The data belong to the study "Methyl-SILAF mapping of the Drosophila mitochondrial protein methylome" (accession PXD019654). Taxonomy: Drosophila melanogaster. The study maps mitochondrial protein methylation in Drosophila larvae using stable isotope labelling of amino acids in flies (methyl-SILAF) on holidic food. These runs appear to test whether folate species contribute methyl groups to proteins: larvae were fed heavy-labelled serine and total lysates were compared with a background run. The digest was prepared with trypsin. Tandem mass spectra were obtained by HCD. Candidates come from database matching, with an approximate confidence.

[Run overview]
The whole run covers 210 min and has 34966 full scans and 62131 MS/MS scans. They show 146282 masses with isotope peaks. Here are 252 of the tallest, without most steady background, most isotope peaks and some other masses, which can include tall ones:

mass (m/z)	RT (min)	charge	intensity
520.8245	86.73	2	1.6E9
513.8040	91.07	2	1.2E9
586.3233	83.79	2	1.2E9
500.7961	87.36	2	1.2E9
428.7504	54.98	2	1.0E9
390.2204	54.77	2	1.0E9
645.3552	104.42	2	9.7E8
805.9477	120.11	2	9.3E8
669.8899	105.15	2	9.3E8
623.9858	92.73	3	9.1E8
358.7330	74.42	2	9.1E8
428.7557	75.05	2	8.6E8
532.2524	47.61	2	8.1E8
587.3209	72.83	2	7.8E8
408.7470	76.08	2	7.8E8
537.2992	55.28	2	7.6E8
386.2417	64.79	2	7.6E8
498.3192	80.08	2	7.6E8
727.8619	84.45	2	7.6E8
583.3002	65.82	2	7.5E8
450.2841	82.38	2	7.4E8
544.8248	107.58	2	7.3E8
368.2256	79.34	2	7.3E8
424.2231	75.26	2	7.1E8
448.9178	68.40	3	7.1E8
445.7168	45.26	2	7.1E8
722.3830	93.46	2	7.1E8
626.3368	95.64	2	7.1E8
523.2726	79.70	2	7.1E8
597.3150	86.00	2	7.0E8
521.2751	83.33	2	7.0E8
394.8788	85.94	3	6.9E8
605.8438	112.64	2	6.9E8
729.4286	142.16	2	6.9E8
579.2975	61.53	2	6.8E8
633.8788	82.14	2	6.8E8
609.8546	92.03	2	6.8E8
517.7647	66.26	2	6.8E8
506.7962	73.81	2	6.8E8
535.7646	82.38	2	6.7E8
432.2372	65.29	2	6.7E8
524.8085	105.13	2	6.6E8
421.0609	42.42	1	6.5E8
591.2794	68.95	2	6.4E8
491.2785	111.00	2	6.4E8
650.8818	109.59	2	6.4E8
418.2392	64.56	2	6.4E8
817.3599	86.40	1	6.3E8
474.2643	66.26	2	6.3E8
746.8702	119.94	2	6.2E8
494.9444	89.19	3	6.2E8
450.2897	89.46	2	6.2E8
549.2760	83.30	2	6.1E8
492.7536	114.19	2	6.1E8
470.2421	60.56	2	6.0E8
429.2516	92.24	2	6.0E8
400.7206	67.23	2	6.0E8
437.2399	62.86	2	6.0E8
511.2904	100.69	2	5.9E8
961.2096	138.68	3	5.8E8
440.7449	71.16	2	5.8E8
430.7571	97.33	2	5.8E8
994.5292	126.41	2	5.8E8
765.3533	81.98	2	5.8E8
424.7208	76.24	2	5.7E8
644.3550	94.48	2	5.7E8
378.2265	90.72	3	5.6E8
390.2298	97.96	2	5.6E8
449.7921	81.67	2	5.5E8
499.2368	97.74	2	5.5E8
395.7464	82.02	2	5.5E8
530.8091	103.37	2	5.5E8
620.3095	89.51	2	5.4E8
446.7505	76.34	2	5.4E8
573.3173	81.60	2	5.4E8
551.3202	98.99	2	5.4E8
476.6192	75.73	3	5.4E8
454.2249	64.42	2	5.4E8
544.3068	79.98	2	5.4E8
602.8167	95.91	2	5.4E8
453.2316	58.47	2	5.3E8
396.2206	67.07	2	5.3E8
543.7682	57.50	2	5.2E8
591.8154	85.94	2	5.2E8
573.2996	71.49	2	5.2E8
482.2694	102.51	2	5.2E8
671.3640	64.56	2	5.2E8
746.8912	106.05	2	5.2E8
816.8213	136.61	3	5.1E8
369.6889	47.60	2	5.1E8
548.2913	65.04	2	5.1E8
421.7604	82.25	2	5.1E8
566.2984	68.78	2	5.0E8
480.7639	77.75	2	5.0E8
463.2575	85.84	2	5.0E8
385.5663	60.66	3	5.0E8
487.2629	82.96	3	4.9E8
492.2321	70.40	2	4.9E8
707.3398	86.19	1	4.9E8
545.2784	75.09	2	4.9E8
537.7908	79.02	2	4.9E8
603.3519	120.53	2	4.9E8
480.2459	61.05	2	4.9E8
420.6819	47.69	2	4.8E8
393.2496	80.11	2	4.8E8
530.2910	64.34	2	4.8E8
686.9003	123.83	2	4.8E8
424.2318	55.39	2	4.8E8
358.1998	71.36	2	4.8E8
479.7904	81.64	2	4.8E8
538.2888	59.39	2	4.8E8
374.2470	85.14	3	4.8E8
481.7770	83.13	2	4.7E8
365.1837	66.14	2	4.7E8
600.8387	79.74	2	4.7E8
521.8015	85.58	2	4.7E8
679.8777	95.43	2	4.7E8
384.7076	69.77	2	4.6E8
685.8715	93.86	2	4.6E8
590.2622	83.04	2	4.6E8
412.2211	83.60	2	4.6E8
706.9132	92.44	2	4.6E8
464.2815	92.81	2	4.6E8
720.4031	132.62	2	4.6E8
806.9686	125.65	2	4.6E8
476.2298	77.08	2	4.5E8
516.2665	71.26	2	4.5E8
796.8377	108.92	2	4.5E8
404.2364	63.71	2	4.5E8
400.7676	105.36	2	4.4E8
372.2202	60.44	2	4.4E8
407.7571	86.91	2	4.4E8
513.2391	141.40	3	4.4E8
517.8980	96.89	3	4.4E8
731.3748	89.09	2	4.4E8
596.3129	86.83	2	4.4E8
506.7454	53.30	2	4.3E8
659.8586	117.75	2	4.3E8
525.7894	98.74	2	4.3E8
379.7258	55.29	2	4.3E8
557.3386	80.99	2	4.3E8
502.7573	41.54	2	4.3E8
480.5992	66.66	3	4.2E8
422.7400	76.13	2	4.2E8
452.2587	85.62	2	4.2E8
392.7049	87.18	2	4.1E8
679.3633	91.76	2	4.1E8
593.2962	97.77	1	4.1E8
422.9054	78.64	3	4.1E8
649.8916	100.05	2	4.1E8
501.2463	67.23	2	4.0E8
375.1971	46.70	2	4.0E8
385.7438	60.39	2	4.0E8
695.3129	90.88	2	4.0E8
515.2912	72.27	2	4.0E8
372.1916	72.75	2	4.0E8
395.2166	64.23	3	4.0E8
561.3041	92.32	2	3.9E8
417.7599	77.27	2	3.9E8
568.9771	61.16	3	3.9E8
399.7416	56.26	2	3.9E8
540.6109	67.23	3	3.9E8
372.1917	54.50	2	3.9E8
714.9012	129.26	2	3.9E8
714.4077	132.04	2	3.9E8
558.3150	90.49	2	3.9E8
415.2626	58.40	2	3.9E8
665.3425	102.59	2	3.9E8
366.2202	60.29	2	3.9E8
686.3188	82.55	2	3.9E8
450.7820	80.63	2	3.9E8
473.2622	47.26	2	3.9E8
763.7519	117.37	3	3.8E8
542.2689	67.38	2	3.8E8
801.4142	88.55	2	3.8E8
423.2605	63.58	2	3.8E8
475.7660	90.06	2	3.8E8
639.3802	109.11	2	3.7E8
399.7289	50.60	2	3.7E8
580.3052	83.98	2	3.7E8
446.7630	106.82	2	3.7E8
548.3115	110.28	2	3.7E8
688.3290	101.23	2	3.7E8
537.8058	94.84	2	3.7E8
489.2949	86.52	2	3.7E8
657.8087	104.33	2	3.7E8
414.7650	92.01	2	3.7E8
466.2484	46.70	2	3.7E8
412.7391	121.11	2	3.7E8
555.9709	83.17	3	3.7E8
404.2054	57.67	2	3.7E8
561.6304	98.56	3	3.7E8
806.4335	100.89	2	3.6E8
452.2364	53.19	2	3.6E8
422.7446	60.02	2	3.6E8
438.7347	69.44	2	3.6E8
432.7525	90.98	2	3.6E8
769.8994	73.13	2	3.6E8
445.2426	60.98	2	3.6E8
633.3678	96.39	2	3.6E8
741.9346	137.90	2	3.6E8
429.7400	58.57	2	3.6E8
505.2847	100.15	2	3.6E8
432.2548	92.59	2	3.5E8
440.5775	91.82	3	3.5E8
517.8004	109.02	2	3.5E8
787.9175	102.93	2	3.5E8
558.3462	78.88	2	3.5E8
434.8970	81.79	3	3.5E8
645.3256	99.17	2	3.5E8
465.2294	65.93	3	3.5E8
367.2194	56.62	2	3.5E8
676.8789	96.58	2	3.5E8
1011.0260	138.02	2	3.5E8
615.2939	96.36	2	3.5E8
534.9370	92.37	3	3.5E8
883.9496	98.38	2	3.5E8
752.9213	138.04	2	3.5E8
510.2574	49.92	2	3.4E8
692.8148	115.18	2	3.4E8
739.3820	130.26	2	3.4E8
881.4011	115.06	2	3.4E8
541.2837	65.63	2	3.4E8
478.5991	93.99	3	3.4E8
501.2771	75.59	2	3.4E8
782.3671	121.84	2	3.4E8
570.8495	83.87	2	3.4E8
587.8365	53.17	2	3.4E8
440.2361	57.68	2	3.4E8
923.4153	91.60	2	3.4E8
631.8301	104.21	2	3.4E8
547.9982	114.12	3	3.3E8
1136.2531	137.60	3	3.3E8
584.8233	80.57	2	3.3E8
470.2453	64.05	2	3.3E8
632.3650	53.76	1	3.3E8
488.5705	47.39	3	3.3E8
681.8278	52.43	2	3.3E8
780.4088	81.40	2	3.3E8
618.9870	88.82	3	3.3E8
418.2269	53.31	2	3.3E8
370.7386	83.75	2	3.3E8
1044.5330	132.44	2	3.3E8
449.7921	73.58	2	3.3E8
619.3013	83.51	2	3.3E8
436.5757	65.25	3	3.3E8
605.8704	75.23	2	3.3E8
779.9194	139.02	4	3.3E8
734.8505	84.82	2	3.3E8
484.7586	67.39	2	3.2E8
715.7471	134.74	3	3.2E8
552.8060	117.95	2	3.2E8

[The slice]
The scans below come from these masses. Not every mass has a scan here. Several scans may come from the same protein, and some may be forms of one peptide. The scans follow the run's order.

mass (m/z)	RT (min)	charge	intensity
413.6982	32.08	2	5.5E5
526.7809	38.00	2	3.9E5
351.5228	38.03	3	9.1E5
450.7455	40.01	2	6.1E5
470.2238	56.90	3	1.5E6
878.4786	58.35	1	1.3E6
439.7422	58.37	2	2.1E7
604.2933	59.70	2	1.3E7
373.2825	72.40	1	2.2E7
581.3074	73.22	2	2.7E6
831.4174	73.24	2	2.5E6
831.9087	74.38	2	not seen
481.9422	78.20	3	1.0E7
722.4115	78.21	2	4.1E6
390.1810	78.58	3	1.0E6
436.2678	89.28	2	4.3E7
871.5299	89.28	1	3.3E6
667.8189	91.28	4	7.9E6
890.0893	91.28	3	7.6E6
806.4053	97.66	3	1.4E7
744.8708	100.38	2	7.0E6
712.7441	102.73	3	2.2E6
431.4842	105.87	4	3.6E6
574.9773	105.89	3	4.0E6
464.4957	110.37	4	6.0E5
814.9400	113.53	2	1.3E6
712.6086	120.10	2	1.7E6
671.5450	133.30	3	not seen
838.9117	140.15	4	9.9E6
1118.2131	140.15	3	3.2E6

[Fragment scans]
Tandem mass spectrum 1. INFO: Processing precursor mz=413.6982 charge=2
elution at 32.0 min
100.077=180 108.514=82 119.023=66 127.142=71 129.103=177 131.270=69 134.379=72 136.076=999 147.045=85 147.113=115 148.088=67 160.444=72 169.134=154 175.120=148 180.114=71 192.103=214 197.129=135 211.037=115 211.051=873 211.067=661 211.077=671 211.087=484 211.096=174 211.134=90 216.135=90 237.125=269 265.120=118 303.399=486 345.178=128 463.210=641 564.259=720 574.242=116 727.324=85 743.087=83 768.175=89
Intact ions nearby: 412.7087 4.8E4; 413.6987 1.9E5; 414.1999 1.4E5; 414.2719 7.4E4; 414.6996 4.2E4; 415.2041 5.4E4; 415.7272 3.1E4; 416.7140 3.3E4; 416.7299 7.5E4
ID: VFC[Carbamidomethyl]STGR
Conf.: 35%
Other contenders: another sequence or form [65%]
From: Histone deacetylase complex subunit SAP18 (Bin1, Q9VEX9), if the peptide is right
Assigned peaks: 175.120 y1, 727.324 y6

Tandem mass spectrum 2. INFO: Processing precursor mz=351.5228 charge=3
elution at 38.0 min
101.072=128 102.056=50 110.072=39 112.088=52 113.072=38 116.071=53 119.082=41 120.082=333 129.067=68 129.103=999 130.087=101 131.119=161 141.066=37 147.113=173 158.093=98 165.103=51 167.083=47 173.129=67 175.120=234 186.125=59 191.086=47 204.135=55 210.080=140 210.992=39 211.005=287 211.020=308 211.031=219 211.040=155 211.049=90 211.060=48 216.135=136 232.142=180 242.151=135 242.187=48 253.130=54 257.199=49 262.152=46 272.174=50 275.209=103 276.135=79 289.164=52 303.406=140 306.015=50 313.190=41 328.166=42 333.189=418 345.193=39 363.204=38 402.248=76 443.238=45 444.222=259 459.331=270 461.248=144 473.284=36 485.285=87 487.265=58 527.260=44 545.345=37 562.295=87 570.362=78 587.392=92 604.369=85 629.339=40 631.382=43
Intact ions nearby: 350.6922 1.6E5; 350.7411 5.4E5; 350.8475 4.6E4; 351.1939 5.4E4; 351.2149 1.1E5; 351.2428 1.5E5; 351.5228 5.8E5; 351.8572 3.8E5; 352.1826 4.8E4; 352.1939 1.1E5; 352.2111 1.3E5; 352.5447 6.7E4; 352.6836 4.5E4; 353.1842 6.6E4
ID: SKFQTQTGR
Conf.: 99%
From: LD35843p (Dmel\CG8187, Q7K1W5)
Assigned peaks: 101.072 Imm-Q, 112.088 Imm-R-NH3, 120.082 Imm-F, 158.093 y1-NH3, 175.120 y1, 216.135 b2, 232.142 y2, 333.189 y3, 345.193 b3-H2O, 363.204 b3, 443.238 y4-H2O, 444.222 y4-NH3, 461.248 y4, 562.295 y5

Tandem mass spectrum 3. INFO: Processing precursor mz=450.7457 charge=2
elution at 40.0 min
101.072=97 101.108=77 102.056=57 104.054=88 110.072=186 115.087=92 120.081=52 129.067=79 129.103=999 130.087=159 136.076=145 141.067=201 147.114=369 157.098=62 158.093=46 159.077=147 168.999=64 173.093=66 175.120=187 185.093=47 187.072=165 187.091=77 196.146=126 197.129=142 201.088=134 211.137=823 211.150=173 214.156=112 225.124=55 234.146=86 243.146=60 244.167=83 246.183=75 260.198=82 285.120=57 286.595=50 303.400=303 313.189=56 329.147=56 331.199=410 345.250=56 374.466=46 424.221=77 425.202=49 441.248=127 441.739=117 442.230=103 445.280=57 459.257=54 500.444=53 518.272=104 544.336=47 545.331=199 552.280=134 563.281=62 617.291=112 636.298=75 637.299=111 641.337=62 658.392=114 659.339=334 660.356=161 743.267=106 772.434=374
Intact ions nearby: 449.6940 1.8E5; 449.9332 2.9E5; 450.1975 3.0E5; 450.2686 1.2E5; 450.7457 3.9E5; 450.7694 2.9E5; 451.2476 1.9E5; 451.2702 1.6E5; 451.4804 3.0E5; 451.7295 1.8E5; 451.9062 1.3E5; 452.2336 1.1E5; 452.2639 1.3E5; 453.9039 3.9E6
ID: QLAEQPSK
Conf.: 99%
From: LD35843p (Dmel\CG8187, Q7K1W5)
Assigned peaks: 101.072 a1, 101.108 Imm-K, 102.056 Imm-E, 129.103 y1-H2O, 130.087 y1-NH3, 147.114 y1, 214.156 a2, 225.124 b2-NH3, 234.146 y2, 313.189 b3, 329.147 AEQ internal, 331.199 y3, 424.221 b4-H2O, 425.202 b4-NH3, 441.248 y4-H2O, 441.739 precursor-H2O 2+, 442.230 b4, 459.257 y4, 552.280 b5-H2O, 659.339 y6

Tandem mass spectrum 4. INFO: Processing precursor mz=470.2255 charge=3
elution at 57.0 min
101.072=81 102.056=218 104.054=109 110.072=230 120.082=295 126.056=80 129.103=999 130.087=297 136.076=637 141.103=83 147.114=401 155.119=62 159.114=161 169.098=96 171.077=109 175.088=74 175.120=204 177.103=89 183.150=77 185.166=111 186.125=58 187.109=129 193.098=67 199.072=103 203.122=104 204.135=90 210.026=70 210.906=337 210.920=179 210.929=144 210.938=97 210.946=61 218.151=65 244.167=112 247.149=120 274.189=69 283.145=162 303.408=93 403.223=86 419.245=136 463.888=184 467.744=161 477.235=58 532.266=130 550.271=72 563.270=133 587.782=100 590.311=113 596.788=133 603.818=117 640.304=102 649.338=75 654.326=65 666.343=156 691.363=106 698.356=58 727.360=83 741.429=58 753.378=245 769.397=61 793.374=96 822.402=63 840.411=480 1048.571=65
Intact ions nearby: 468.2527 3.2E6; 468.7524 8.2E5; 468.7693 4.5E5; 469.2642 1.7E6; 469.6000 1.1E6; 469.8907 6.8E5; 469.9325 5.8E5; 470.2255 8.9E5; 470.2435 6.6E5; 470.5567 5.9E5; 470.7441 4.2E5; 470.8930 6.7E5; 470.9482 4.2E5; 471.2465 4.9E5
ID: QSEEERTELMR as its M+1 isotope
Conf.: 98%
From: Small ribosomal subunit protein mS26 (mRpS26, Q9VVN2)
Assigned peaks: 101.072 a1, 102.056 Imm-E, 104.054 Imm-M, 175.120 y1, 199.072 b2-NH3, 403.223 y6 2+, 419.245 y3, 463.888 precursor-H2O 3+, 467.744 y7 2+, 532.266 y8 2+, 587.782 y9-H2O 2+, 596.788 y9 2+, 640.304 y10 2+, 649.338 y5

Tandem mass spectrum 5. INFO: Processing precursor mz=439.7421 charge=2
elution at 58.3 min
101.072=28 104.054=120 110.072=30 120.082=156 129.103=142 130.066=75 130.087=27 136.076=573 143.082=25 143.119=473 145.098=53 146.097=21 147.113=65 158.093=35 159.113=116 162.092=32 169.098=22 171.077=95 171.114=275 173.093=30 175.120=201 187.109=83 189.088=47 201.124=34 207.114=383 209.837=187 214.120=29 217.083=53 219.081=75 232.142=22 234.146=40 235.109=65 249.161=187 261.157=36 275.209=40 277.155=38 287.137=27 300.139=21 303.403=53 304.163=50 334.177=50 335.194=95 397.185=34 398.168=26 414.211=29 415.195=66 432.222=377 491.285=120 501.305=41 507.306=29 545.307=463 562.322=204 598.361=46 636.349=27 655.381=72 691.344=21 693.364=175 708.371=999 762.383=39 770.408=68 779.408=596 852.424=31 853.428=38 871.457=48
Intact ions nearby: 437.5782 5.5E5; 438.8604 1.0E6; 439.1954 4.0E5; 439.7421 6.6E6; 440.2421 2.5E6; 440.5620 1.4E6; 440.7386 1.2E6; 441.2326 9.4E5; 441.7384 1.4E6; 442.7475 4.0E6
ID: VAYIQER
Conf.: 99%
From: Small ribosomal subunit protein mS26 (mRpS26, Q9VVN2)
Assigned peaks: 101.072 Imm-Q, 136.076 Imm-Y, 143.119 a2, 158.093 y1-NH3, 171.114 b2, 175.120 y1, 207.114 AY-CO internal, 235.109 AY internal, 249.161 YI-CO internal, 277.155 YI internal, 287.137 y2-NH3, 304.163 y2, 334.177 b3, 414.211 y3-H2O, 415.195 y3-NH3, 432.222 y3, 545.307 y4, 691.344 y5-NH3, 708.371 y5, 762.383 y6-NH3, 779.408 y6

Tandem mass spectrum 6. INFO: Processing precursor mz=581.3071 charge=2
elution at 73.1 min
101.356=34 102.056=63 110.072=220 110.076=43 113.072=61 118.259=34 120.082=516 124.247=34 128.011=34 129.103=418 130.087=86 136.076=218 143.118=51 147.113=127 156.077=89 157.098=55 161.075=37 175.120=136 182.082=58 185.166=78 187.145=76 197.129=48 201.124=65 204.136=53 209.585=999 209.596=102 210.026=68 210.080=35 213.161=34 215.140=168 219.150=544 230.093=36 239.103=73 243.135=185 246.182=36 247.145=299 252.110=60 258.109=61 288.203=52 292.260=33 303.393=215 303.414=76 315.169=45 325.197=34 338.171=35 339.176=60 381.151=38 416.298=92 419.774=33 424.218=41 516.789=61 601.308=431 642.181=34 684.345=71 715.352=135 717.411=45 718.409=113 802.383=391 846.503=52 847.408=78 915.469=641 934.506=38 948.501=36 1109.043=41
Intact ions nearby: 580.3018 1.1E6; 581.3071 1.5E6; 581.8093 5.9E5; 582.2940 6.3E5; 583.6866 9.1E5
ID: FVLSNPNTNR
Conf.: 99%
From: LD35843p (Dmel\CG8187, Q7K1W5)
Assigned peaks: 120.082 Imm-F, 175.120 y1, 219.150 a2, 247.145 b2, 315.169 LSN internal, 601.308 y5, 715.352 y6, 802.383 y7, 915.469 y8

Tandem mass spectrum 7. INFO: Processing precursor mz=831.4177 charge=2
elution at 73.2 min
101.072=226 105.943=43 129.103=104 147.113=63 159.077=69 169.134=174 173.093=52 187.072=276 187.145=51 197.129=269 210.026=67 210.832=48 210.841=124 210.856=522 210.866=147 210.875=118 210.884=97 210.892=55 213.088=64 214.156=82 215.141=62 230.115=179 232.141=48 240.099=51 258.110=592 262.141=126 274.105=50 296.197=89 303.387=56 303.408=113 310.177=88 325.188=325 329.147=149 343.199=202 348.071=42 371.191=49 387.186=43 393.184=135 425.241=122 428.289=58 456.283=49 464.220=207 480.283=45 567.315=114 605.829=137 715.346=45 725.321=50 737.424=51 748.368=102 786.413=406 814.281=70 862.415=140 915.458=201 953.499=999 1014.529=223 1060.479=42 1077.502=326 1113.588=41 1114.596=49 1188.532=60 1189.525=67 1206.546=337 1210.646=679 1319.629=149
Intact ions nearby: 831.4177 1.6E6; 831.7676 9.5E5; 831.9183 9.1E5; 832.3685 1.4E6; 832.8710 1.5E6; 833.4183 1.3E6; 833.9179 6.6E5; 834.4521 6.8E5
ID: ITQIESQNGNIAMDK
Conf.: 99%
From: LD35843p (Dmel\CG8187, Q7K1W5)
Assigned peaks: 101.072 Imm-Q, 129.103 y1-H2O, 147.113 y1, 187.145 a2, 197.129 b2-H2O, 215.141 b2, 262.141 y2, 325.188 b3-H2O, 343.199 b3, 371.191 QIE internal, 393.184 y3, 428.289 a4, 456.283 b4, 464.220 y4, 567.315 b5-H2O, 715.346 y13-H2O 2+, 748.368 y7, 862.415 y8, 1060.479 y10-NH3, 1077.502 y10, 1188.532 y11-H2O, 1189.525 y11-NH3, 1206.546 y11, 1319.629 y12

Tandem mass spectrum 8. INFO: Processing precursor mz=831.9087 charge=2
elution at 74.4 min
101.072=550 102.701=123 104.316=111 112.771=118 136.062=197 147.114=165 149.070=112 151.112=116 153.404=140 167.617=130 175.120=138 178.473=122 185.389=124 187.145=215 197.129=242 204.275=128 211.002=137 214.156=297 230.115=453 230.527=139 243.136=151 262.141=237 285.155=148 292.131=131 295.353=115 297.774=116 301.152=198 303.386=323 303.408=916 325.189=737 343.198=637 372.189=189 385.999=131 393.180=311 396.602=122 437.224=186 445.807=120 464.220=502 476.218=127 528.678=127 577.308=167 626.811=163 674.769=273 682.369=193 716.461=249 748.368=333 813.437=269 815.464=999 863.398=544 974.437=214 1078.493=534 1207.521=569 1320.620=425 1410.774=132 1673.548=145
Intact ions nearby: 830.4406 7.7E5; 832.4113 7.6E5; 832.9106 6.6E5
Compared with scan 7, the neutral mass is about 0.98 Da heavier. The peaks in common include scan 7's b3, y1, y2, y3, y4 and y7. Moved by the same mass: scan 7's y8 to 863.398, y10 to 1078.493, y11 to 1207.521, y12 to 1320.620.
ID: ITQIESQN[Deamidated]GNIAMDK
Conf.: 98%
From: LD35843p (Dmel\CG8187, Q7K1W5)
Assigned peaks: 101.072 Imm-Q, 147.114 y1, 187.145 a2, 197.129 b2-H2O, 230.115 TQ internal, 243.136 IE internal, 262.141 y2, 285.155 GNI internal, 325.189 b3-H2O, 343.198 b3, 393.180 y3, 464.220 y4, 577.308 y5, 748.368 y7, 863.398 y8, 974.437 y9-NH3, 1078.493 y10, 1207.521 y11, 1320.620 y12

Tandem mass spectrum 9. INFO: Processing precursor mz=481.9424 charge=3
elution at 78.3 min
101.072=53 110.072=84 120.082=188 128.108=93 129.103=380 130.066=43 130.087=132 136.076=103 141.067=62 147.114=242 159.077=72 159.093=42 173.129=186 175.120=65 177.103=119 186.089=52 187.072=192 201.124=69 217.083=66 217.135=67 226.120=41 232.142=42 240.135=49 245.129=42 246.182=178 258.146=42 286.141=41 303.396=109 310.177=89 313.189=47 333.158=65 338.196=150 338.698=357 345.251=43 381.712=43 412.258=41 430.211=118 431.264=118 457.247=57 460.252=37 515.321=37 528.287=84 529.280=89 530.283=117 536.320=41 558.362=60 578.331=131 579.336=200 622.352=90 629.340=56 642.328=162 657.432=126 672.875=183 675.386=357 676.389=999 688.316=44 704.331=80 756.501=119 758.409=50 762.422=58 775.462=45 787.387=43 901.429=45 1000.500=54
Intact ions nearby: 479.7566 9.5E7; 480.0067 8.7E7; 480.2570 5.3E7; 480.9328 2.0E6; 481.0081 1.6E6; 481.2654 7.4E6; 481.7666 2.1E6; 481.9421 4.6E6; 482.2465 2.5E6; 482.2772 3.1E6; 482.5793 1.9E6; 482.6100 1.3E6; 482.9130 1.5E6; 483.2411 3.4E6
ID: VTDEDKVVNVVVK
Conf.: 99%
From: LD35843p (Dmel\CG8187, Q7K1W5)
Assigned peaks: 129.103 y1-H2O, 130.087 y1-NH3, 147.114 y1, 173.129 y3 2+, 201.124 b2, 246.182 y2, 313.189 VVN internal, 345.251 y3, 412.258 VVNV internal, 558.362 y5, 622.352 y11 2+, 657.432 y6, 672.875 y12 2+, 688.316 b6, 756.501 y7, 787.387 b7, 1000.500 b9
Probable second peptide in the scan: M[Oxidation]LKEEGVNAFYK [z=3] - 310.177 y2, 457.247 y3, 528.287 y4, 642.328 y5, 704.331 b6

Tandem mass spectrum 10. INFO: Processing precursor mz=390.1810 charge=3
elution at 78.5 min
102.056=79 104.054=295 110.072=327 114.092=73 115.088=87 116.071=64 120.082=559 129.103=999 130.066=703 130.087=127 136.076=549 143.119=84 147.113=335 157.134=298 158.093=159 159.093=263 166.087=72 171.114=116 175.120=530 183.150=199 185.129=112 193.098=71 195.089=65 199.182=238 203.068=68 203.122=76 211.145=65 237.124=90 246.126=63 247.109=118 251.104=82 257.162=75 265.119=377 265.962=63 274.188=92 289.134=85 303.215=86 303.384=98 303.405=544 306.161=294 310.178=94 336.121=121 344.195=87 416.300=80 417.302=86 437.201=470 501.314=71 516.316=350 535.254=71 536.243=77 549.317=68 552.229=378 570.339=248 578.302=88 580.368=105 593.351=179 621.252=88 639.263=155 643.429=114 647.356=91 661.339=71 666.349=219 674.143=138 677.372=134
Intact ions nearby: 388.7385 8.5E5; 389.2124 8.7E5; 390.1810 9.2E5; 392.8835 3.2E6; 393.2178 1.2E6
ID: KQSWSDMMR
Conf.: 99%
From: LD35843p (Dmel\CG8187, Q7K1W5)
Assigned peaks: 104.054 Imm-M, 158.093 y1-NH3, 159.093 Imm-W, 175.120 y1, 257.162 b2, 289.134 y2-NH3, 306.161 y2, 344.195 b3, 437.201 y3, 552.229 y4, 621.252 y5-H2O, 639.263 y5

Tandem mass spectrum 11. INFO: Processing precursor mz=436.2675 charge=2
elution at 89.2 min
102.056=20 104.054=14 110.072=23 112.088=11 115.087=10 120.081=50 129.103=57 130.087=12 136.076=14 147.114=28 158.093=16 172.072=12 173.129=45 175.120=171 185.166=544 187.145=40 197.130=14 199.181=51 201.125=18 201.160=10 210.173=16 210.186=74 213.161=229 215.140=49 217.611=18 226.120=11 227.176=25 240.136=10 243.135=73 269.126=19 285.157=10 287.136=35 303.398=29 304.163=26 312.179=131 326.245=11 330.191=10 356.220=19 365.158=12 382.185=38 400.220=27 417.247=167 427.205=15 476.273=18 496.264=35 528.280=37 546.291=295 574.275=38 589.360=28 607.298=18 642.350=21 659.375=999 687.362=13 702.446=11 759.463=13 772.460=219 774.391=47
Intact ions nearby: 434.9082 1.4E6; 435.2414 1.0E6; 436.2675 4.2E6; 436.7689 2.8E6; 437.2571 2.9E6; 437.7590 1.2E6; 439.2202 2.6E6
ID: VLLEIER
Conf.: 99%
From: Small ribosomal subunit protein mS26 (mRpS26, Q9VVN2) (or a close relative)
Assigned peaks: 102.056 Imm-E, 112.088 Imm-R-NH3, 158.093 y1-NH3, 175.120 y1, 185.166 a2, 199.181 LL-CO internal, 213.161 b2, 215.140 LE-CO internal, 227.176 LL internal, 243.135 LE internal, 287.136 y2-NH3, 304.163 y2, 326.245 b3, 330.191 y5 2+, 356.220 LLE internal, 400.220 y3-NH3, 417.247 y3, 528.280 y4-H2O, 546.291 y4, 642.350 y5-NH3, 659.375 y5, 772.460 y6
Probable second peptide in the scan: NGLLSLEK [z=2] - 147.114 y1, 172.072 b2, 285.157 b3, 476.273 y4, 589.360 y5, 702.446 y6, 759.463 y7

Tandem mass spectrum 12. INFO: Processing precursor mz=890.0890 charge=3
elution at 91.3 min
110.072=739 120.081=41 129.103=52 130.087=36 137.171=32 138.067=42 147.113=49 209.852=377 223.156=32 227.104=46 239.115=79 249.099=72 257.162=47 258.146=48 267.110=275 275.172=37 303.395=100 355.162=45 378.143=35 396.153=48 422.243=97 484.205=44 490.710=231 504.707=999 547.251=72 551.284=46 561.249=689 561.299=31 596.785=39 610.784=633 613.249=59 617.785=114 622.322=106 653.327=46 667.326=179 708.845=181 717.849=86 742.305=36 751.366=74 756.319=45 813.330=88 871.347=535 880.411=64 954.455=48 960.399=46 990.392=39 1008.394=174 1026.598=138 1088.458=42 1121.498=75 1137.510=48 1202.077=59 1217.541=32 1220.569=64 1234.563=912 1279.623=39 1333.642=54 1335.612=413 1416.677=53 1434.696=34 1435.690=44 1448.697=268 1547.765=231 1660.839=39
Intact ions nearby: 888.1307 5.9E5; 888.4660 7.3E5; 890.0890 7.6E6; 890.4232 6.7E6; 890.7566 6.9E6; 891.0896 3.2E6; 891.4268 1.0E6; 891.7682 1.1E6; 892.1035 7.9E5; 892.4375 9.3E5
ID: HEETSTADHIVLTPEQEEAEFQK
Conf.: 99%
From: Small ribosomal subunit protein mS26 (mRpS26, Q9VVN2)
Assigned peaks: 110.072 Imm-H, 120.081 Imm-F, 129.103 y1-H2O, 130.087 y1-NH3, 147.113 y1, 227.104 PE internal, 239.115 a2, 257.162 y2-H2O, 258.146 y2-NH3, 267.110 b2, 275.172 y2, 355.162 PEQ internal, 378.143 b3-H2O, 396.153 b3, 422.243 y3, 484.205 PEQE internal, 504.707 b9 2+, 551.284 y4, 561.249 b10 2+, 610.784 b11 2+, 613.249 PEQEE internal, 617.785 y10 2+, 622.322 y5, 667.326 b12 2+, 708.845 b13-H2O 2+, 717.849 b13 2+, 751.366 y6, 756.319 b7, 871.347 b8, 880.411 y7, 990.392 b9-H2O, 1121.498 b10, 1137.510 y9, 1217.541 y10-NH3, 1220.569 b11, 1234.563 y10, 1333.642 b12, 1335.612 y11, 1416.677 b13-H2O, 1434.696 b13, 1435.690 b13 isotope, 1448.697 y12, 1547.765 y13, 1660.839 y14

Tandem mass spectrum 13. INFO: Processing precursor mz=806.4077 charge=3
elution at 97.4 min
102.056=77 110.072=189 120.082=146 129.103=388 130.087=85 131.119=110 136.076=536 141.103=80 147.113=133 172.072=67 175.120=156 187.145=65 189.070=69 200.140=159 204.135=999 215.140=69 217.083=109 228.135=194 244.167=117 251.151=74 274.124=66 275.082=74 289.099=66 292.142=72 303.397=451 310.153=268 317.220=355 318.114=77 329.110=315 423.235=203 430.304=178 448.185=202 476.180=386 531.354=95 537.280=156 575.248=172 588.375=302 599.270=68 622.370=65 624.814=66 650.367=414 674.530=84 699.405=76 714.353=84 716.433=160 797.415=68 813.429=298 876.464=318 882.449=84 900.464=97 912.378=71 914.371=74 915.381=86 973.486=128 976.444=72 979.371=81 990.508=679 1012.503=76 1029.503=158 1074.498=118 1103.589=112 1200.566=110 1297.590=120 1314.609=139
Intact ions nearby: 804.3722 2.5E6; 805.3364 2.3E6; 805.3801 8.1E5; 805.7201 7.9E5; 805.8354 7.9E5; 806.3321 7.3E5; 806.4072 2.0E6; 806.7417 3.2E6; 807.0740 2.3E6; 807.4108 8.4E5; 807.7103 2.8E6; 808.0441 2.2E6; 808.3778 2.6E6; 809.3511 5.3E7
ID: ATHINLYSENGNINC[Carbamidomethyl]QGTLLGK
Conf.: 99%
From: LD35843p (Dmel\CG8187, Q7K1W5)
Assigned peaks: 102.056 Imm-E, 110.072 Imm-H, 129.103 y1-H2O, 130.087 y1-NH3, 136.076 Imm-Y, 147.113 y1, 172.072 NG internal, 187.145 TL-CO internal, 200.140 IN-CO internal, 204.135 y2, 215.140 TL internal, 217.083 SE internal, 228.135 IN internal, 251.151 HI internal, 275.082 NC[Carbamidomethyl] internal, 289.099 C[Carbamidomethyl]Q internal, 292.142 b3-H2O, 310.153 b3, 317.220 y3, 423.235 b4, 430.304 y4, 531.354 y5, 537.280 b5, 588.375 y6, 622.370 a6, 650.367 b6, 699.405 y7-NH3, 714.353 b13 2+, 716.433 y7, 813.429 b7, 876.464 y8, 882.449 b8-H2O, 900.464 b8, 973.486 y9-NH3, 990.508 y9, 1029.503 b9, 1103.589 y10, 1200.566 b11, 1297.590 b12-NH3, 1314.609 b12

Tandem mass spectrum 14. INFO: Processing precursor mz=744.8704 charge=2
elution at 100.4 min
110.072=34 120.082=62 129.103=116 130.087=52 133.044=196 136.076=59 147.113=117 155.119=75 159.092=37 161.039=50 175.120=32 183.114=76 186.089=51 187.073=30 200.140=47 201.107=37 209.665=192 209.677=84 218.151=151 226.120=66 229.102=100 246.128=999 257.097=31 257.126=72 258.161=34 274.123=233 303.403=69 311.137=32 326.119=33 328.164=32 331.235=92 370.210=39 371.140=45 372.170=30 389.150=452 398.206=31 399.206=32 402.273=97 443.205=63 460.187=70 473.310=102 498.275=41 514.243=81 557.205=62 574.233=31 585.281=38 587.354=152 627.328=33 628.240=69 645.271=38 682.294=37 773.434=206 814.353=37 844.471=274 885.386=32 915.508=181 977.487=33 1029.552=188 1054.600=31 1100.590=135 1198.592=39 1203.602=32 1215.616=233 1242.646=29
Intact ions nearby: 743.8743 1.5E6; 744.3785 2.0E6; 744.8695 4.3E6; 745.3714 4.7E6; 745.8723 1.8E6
ID: C[Carbamidomethyl]LDANAAWNAAIAK
Conf.: 99%
From: Small ribosomal subunit protein mS26 (mRpS26, Q9VVN2)
Assigned peaks: 129.103 y1-H2O, 130.087 y1-NH3, 133.044 a1, 147.113 y1, 159.092 Imm-W, 186.089 AN internal, 187.073 DA internal, 200.140 y2-H2O, 218.151 y2, 246.128 a2, 257.126 ANA internal, 274.123 b2, 328.164 ANAA internal, 331.235 y3, 370.210 NAAI internal, 371.140 b3-H2O, 372.170 AWN internal, 389.150 b3, 402.273 y4, 443.205 NAAW internal, 460.187 b4, 473.310 y5, 557.205 b5-NH3, 574.233 b5, 587.354 y6, 628.240 b6-NH3, 645.271 b6, 773.434 y7, 844.471 y8, 915.508 y9, 1029.552 y10, 1100.590 y11, 1198.592 y12-NH3, 1215.616 y12

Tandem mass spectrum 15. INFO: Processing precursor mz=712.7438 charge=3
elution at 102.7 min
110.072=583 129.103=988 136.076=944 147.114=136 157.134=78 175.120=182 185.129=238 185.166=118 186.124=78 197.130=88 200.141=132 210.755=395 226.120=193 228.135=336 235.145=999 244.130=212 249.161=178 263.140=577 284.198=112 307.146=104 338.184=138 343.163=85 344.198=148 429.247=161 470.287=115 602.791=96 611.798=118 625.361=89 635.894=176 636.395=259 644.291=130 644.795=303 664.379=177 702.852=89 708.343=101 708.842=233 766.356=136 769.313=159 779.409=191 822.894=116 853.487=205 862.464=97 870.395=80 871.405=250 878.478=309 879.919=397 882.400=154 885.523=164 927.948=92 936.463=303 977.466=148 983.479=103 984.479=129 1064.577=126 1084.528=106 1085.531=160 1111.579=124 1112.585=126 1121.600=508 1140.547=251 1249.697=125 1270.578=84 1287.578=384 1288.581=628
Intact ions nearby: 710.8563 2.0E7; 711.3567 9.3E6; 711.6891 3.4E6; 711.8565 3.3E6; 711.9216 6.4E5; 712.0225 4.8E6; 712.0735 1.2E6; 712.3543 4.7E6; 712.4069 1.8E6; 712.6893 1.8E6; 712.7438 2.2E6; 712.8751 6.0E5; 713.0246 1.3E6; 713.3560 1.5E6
ID: not identified

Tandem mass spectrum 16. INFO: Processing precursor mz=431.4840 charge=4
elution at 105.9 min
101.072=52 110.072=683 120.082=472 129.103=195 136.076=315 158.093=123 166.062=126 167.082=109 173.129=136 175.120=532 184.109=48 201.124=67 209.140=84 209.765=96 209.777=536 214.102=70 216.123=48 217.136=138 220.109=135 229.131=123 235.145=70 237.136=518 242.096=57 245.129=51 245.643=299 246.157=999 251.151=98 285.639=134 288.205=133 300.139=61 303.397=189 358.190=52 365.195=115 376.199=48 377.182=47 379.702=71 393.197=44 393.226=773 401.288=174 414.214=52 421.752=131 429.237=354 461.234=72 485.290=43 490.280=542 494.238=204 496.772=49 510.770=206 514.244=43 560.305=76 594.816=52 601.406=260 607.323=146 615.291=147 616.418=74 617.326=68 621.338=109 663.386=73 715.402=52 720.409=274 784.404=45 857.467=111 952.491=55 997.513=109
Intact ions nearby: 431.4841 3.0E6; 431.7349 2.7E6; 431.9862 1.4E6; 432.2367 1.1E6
ID: VHQEILHYVNPFAR
Conf.: 99%
From: LD35843p (Dmel\CG8187, Q7K1W5)
Assigned peaks: 101.072 Imm-Q, 110.072 Imm-H, 120.082 Imm-F, 136.076 Imm-Y, 158.093 y1-NH3, 175.120 y1, 209.140 a2, 217.136 PF-CO internal, 229.131 y2-NH3, 237.136 b2, 245.129 PF internal, 245.643 y4 2+, 246.157 y2, 251.151 LH internal, 365.195 b3, 376.199 y3-NH3, 377.182 YVN internal, 393.226 y3, 414.214 LHY internal, 429.237 b7 2+, 490.280 y4, 494.238 b4, 510.770 b8 2+, 514.244 HYVN internal, 560.305 b9 2+, 607.323 b5, 617.326 b10 2+, 720.409 b6, 857.467 b7

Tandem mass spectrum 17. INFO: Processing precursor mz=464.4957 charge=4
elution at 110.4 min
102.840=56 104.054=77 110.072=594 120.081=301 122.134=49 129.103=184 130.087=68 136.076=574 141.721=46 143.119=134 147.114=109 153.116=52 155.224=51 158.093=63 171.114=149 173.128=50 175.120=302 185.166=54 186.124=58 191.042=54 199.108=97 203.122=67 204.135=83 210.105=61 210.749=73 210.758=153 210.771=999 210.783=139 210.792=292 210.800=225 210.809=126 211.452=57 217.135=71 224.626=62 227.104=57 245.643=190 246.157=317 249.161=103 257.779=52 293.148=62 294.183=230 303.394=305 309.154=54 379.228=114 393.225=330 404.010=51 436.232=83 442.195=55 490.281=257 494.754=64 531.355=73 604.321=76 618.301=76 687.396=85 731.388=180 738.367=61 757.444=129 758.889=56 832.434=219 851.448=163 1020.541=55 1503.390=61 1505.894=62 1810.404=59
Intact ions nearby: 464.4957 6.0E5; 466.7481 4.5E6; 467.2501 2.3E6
ID: MVHQEILHYVNPFAR as its M+1 isotope
Conf.: 99%
From: LD35843p (Dmel\CG8187, Q7K1W5)
Assigned peaks: 104.054 Imm-M, 110.072 Imm-H, 120.081 Imm-F, 136.076 Imm-Y, 158.093 y1-NH3, 175.120 y1, 203.122 a2, 245.643 y4 2+, 246.157 y2, 393.225 y3, 490.281 y4, 494.754 b8 2+, 604.321 y5, 738.367 b6, 851.448 b7

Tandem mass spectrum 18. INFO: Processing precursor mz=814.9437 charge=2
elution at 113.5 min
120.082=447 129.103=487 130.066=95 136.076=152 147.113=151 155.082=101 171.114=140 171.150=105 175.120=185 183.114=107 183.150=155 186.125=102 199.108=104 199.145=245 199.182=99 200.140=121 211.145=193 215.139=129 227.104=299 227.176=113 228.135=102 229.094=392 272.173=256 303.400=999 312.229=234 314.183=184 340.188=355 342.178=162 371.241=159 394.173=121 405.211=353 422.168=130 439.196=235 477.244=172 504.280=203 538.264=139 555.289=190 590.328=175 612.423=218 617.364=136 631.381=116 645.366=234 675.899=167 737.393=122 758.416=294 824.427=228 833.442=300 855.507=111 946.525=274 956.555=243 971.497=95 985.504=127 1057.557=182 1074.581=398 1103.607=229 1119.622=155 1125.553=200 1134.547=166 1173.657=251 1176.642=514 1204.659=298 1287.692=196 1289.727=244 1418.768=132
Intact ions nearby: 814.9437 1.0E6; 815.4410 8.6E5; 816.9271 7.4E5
ID: GGNLNVQLSELVGSNK
Conf.: 90%
From: LD35843p (Dmel\CG8187, Q7K1W5)
Assigned peaks: 129.103 y1-H2O, 147.113 y1, 229.094 b3, 314.183 a4, 342.178 b4, 405.211 y4, 439.196 b5-NH3, 504.280 y5, 538.264 b6-NH3, 555.289 b6, 617.364 y6, 833.442 y8, 946.525 y9, 1057.557 y10-NH3, 1074.581 y10, 1173.657 y11, 1287.692 y12

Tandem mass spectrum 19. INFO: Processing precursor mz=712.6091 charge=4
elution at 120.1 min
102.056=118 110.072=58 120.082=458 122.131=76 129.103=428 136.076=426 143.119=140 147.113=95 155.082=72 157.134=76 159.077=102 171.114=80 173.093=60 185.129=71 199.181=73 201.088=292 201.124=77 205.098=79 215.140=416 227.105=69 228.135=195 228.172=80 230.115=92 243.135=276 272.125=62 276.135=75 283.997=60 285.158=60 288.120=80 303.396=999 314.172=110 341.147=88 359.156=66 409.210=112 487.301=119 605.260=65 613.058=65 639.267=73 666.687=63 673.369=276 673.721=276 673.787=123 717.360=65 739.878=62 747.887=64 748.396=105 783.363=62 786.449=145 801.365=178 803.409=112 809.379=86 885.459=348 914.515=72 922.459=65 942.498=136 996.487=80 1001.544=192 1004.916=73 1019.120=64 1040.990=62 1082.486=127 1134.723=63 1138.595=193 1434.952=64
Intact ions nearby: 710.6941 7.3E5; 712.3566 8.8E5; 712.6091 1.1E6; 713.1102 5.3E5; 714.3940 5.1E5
ID: LEAEASAEYLFQQEVHSQIGESRPK as its M+1 isotope
Conf.: 99%
From: Uncharacterized protein, isoform E (Dmel\CG34310, A0A0S0WGS4)
Assigned peaks: 102.056 Imm-E, 110.072 Imm-H, 120.082 Imm-F, 129.103 y1-H2O, 136.076 Imm-Y, 147.113 y1, 215.140 a2, 230.115 ASA internal, 243.135 b2, 272.125 AEA internal, 288.120 EAS internal, 314.172 b3, 359.156 AEAS internal, 487.301 y4, 673.369 y6, 747.887 y13 2+, 783.363 b8-H2O, 786.449 y7, 801.365 b8, 803.409 y14-NH3 2+, 885.459 y15 2+, 914.515 y8, 1001.544 y9, 1138.595 y10

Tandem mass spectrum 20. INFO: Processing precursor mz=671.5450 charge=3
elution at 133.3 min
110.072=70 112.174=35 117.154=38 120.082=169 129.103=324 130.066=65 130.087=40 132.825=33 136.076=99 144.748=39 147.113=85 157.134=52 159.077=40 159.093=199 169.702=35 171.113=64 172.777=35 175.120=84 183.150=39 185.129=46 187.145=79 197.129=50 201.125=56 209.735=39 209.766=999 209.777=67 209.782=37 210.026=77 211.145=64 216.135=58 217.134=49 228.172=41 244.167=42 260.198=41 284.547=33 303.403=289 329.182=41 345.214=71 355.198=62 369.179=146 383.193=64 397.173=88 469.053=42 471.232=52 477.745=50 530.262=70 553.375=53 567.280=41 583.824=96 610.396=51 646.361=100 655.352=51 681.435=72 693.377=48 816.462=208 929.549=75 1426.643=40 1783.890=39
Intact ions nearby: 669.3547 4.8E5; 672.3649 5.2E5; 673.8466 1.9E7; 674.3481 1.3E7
ID: no peptide assigned

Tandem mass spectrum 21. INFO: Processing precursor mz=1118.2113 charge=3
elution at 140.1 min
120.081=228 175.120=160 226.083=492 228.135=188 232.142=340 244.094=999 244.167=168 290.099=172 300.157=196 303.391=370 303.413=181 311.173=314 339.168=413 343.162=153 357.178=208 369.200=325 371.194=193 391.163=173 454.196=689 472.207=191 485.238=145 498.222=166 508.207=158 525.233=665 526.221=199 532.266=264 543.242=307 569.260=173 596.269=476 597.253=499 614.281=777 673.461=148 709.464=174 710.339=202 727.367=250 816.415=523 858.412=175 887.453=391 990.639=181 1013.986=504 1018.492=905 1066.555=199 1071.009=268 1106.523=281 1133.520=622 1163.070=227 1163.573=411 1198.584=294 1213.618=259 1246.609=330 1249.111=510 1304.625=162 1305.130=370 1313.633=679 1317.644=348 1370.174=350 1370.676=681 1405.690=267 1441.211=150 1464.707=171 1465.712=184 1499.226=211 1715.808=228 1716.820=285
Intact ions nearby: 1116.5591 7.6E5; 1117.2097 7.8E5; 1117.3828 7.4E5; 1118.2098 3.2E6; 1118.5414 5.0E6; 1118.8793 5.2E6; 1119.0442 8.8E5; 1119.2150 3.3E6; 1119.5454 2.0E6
ID: ENLDAAIETALANPVDHNFAIDMAGNLYHGR
Conf.: 99%
From: Small ribosomal subunit protein mS26 (mRpS26, Q9VVN2)
Assigned peaks: 120.081 Imm-F, 175.120 y1, 226.083 b2-H2O, 228.135 NL internal, 232.142 y2, 244.094 b2, 300.157 LDA internal, 311.173 NPV internal, 339.168 b3-H2O, 343.162 NLD internal, 357.178 b3, 369.200 y3, 371.194 LDAA internal, 454.196 b4-H2O, 472.207 b4, 525.233 b5-H2O, 526.221 b5-NH3, 532.266 y4, 543.242 b5, 596.269 b6-H2O, 597.253 b6-NH3, 614.281 b6, 710.339 b7-NH3, 727.367 b7, 816.415 y7, 858.412 y15 2+, 887.453 y8, 1013.986 y18 2+, 1018.492 y9, 1071.009 y19 2+, 1106.523 y20 2+, 1133.520 y10, 1163.070 y21 2+, 1163.573 y21 2+ isotope, 1198.584 y22 2+, 1246.609 y11, 1249.111 y23 2+, 1304.625 y24-H2O 2+, 1305.130 y24-NH3 2+, 1313.633 y24 2+, 1317.644 y12, 1370.174 y25 2+, 1370.676 y25 2+ isotope, 1405.690 y26 2+, 1441.211 y27 2+, 1464.707 y13, 1465.712 y13 isotope, 1715.808 y15, 1716.820 y15 isotope

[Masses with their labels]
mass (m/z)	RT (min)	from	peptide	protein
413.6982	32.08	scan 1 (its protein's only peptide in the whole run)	VFC[Carbamidomethyl]STGR (only a guess)	Bin1, if the peptide is right (rests on one peptide)
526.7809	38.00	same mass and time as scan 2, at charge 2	SKFQTQTGR	LD35843p (Q7K1W5)
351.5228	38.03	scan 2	SKFQTQTGR	LD35843p (Q7K1W5)
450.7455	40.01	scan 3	QLAEQPSK	LD35843p (Q7K1W5)
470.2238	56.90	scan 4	QSEEERTELMR as its M+1 isotope	mRpS26
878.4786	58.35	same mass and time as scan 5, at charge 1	VAYIQER	mRpS26
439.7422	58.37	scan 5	VAYIQER	mRpS26
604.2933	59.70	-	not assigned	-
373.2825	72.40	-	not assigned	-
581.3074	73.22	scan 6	FVLSNPNTNR	LD35843p (Q7K1W5)
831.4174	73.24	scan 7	ITQIESQNGNIAMDK	LD35843p (Q7K1W5)
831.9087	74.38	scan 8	ITQIESQN[Deamidated]GNIAMDK	LD35843p (Q7K1W5)
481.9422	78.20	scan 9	VTDEDKVVNVVVK	LD35843p (Q7K1W5)
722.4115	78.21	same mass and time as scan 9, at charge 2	VTDEDKVVNVVVK	LD35843p (Q7K1W5)
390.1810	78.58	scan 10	KQSWSDMMR	LD35843p (Q7K1W5)
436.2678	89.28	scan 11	VLLEIER	mRpS26 (or a close relative)
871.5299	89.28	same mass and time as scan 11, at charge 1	VLLEIER	mRpS26 (or a close relative)
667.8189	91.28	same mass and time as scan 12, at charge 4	HEETSTADHIVLTPEQEEAEFQK	mRpS26
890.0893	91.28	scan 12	HEETSTADHIVLTPEQEEAEFQK	mRpS26
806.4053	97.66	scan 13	ATHINLYSENGNINC[Carbamidomethyl]QGTLLGK	LD35843p (Q7K1W5)
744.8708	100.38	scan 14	C[Carbamidomethyl]LDANAAWNAAIAK	mRpS26
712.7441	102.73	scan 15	not assigned	-
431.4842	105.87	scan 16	VHQEILHYVNPFAR	LD35843p (Q7K1W5)
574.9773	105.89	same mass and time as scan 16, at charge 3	VHQEILHYVNPFAR	LD35843p (Q7K1W5)
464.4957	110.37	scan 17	MVHQEILHYVNPFAR as its M+1 isotope	LD35843p (Q7K1W5)
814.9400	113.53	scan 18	GGNLNVQLSELVGSNK	LD35843p (Q7K1W5)
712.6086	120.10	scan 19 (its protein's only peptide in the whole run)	LEAEASAEYLFQQEVHSQIGESRPK as its M+1 isotope	Uncharacterized protein, isoform E (A0A0S0WGS4) (rests on one peptide)
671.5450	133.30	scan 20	not assigned	-
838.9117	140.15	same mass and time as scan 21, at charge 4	ENLDAAIETALANPVDHNFAIDMAGNLYHGR	mRpS26
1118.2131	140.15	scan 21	ENLDAAIETALANPVDHNFAIDMAGNLYHGR	mRpS26

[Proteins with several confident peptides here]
- Scans 2, 3, 6, 7, 8, 9, 10, 13, 16, 17 and 18: 10 peptides of LD35843p (Dmel\CG8187, Q7K1W5). These scans cover residues 36-50, 95-115, 161-197, 222-230, 265-280, 331-340 and 355-363 of its 376 residues.
- Scans 4, 5, 11, 12, 14 and 21: 6 peptides of Small ribosomal subunit protein mS26 (mRpS26, Q9VVN2). These scans cover residues 54-64, 87-123, 137-143, 162-168 and 176-206 of its 225 residues. 1 of the peptides could also come from a close relative.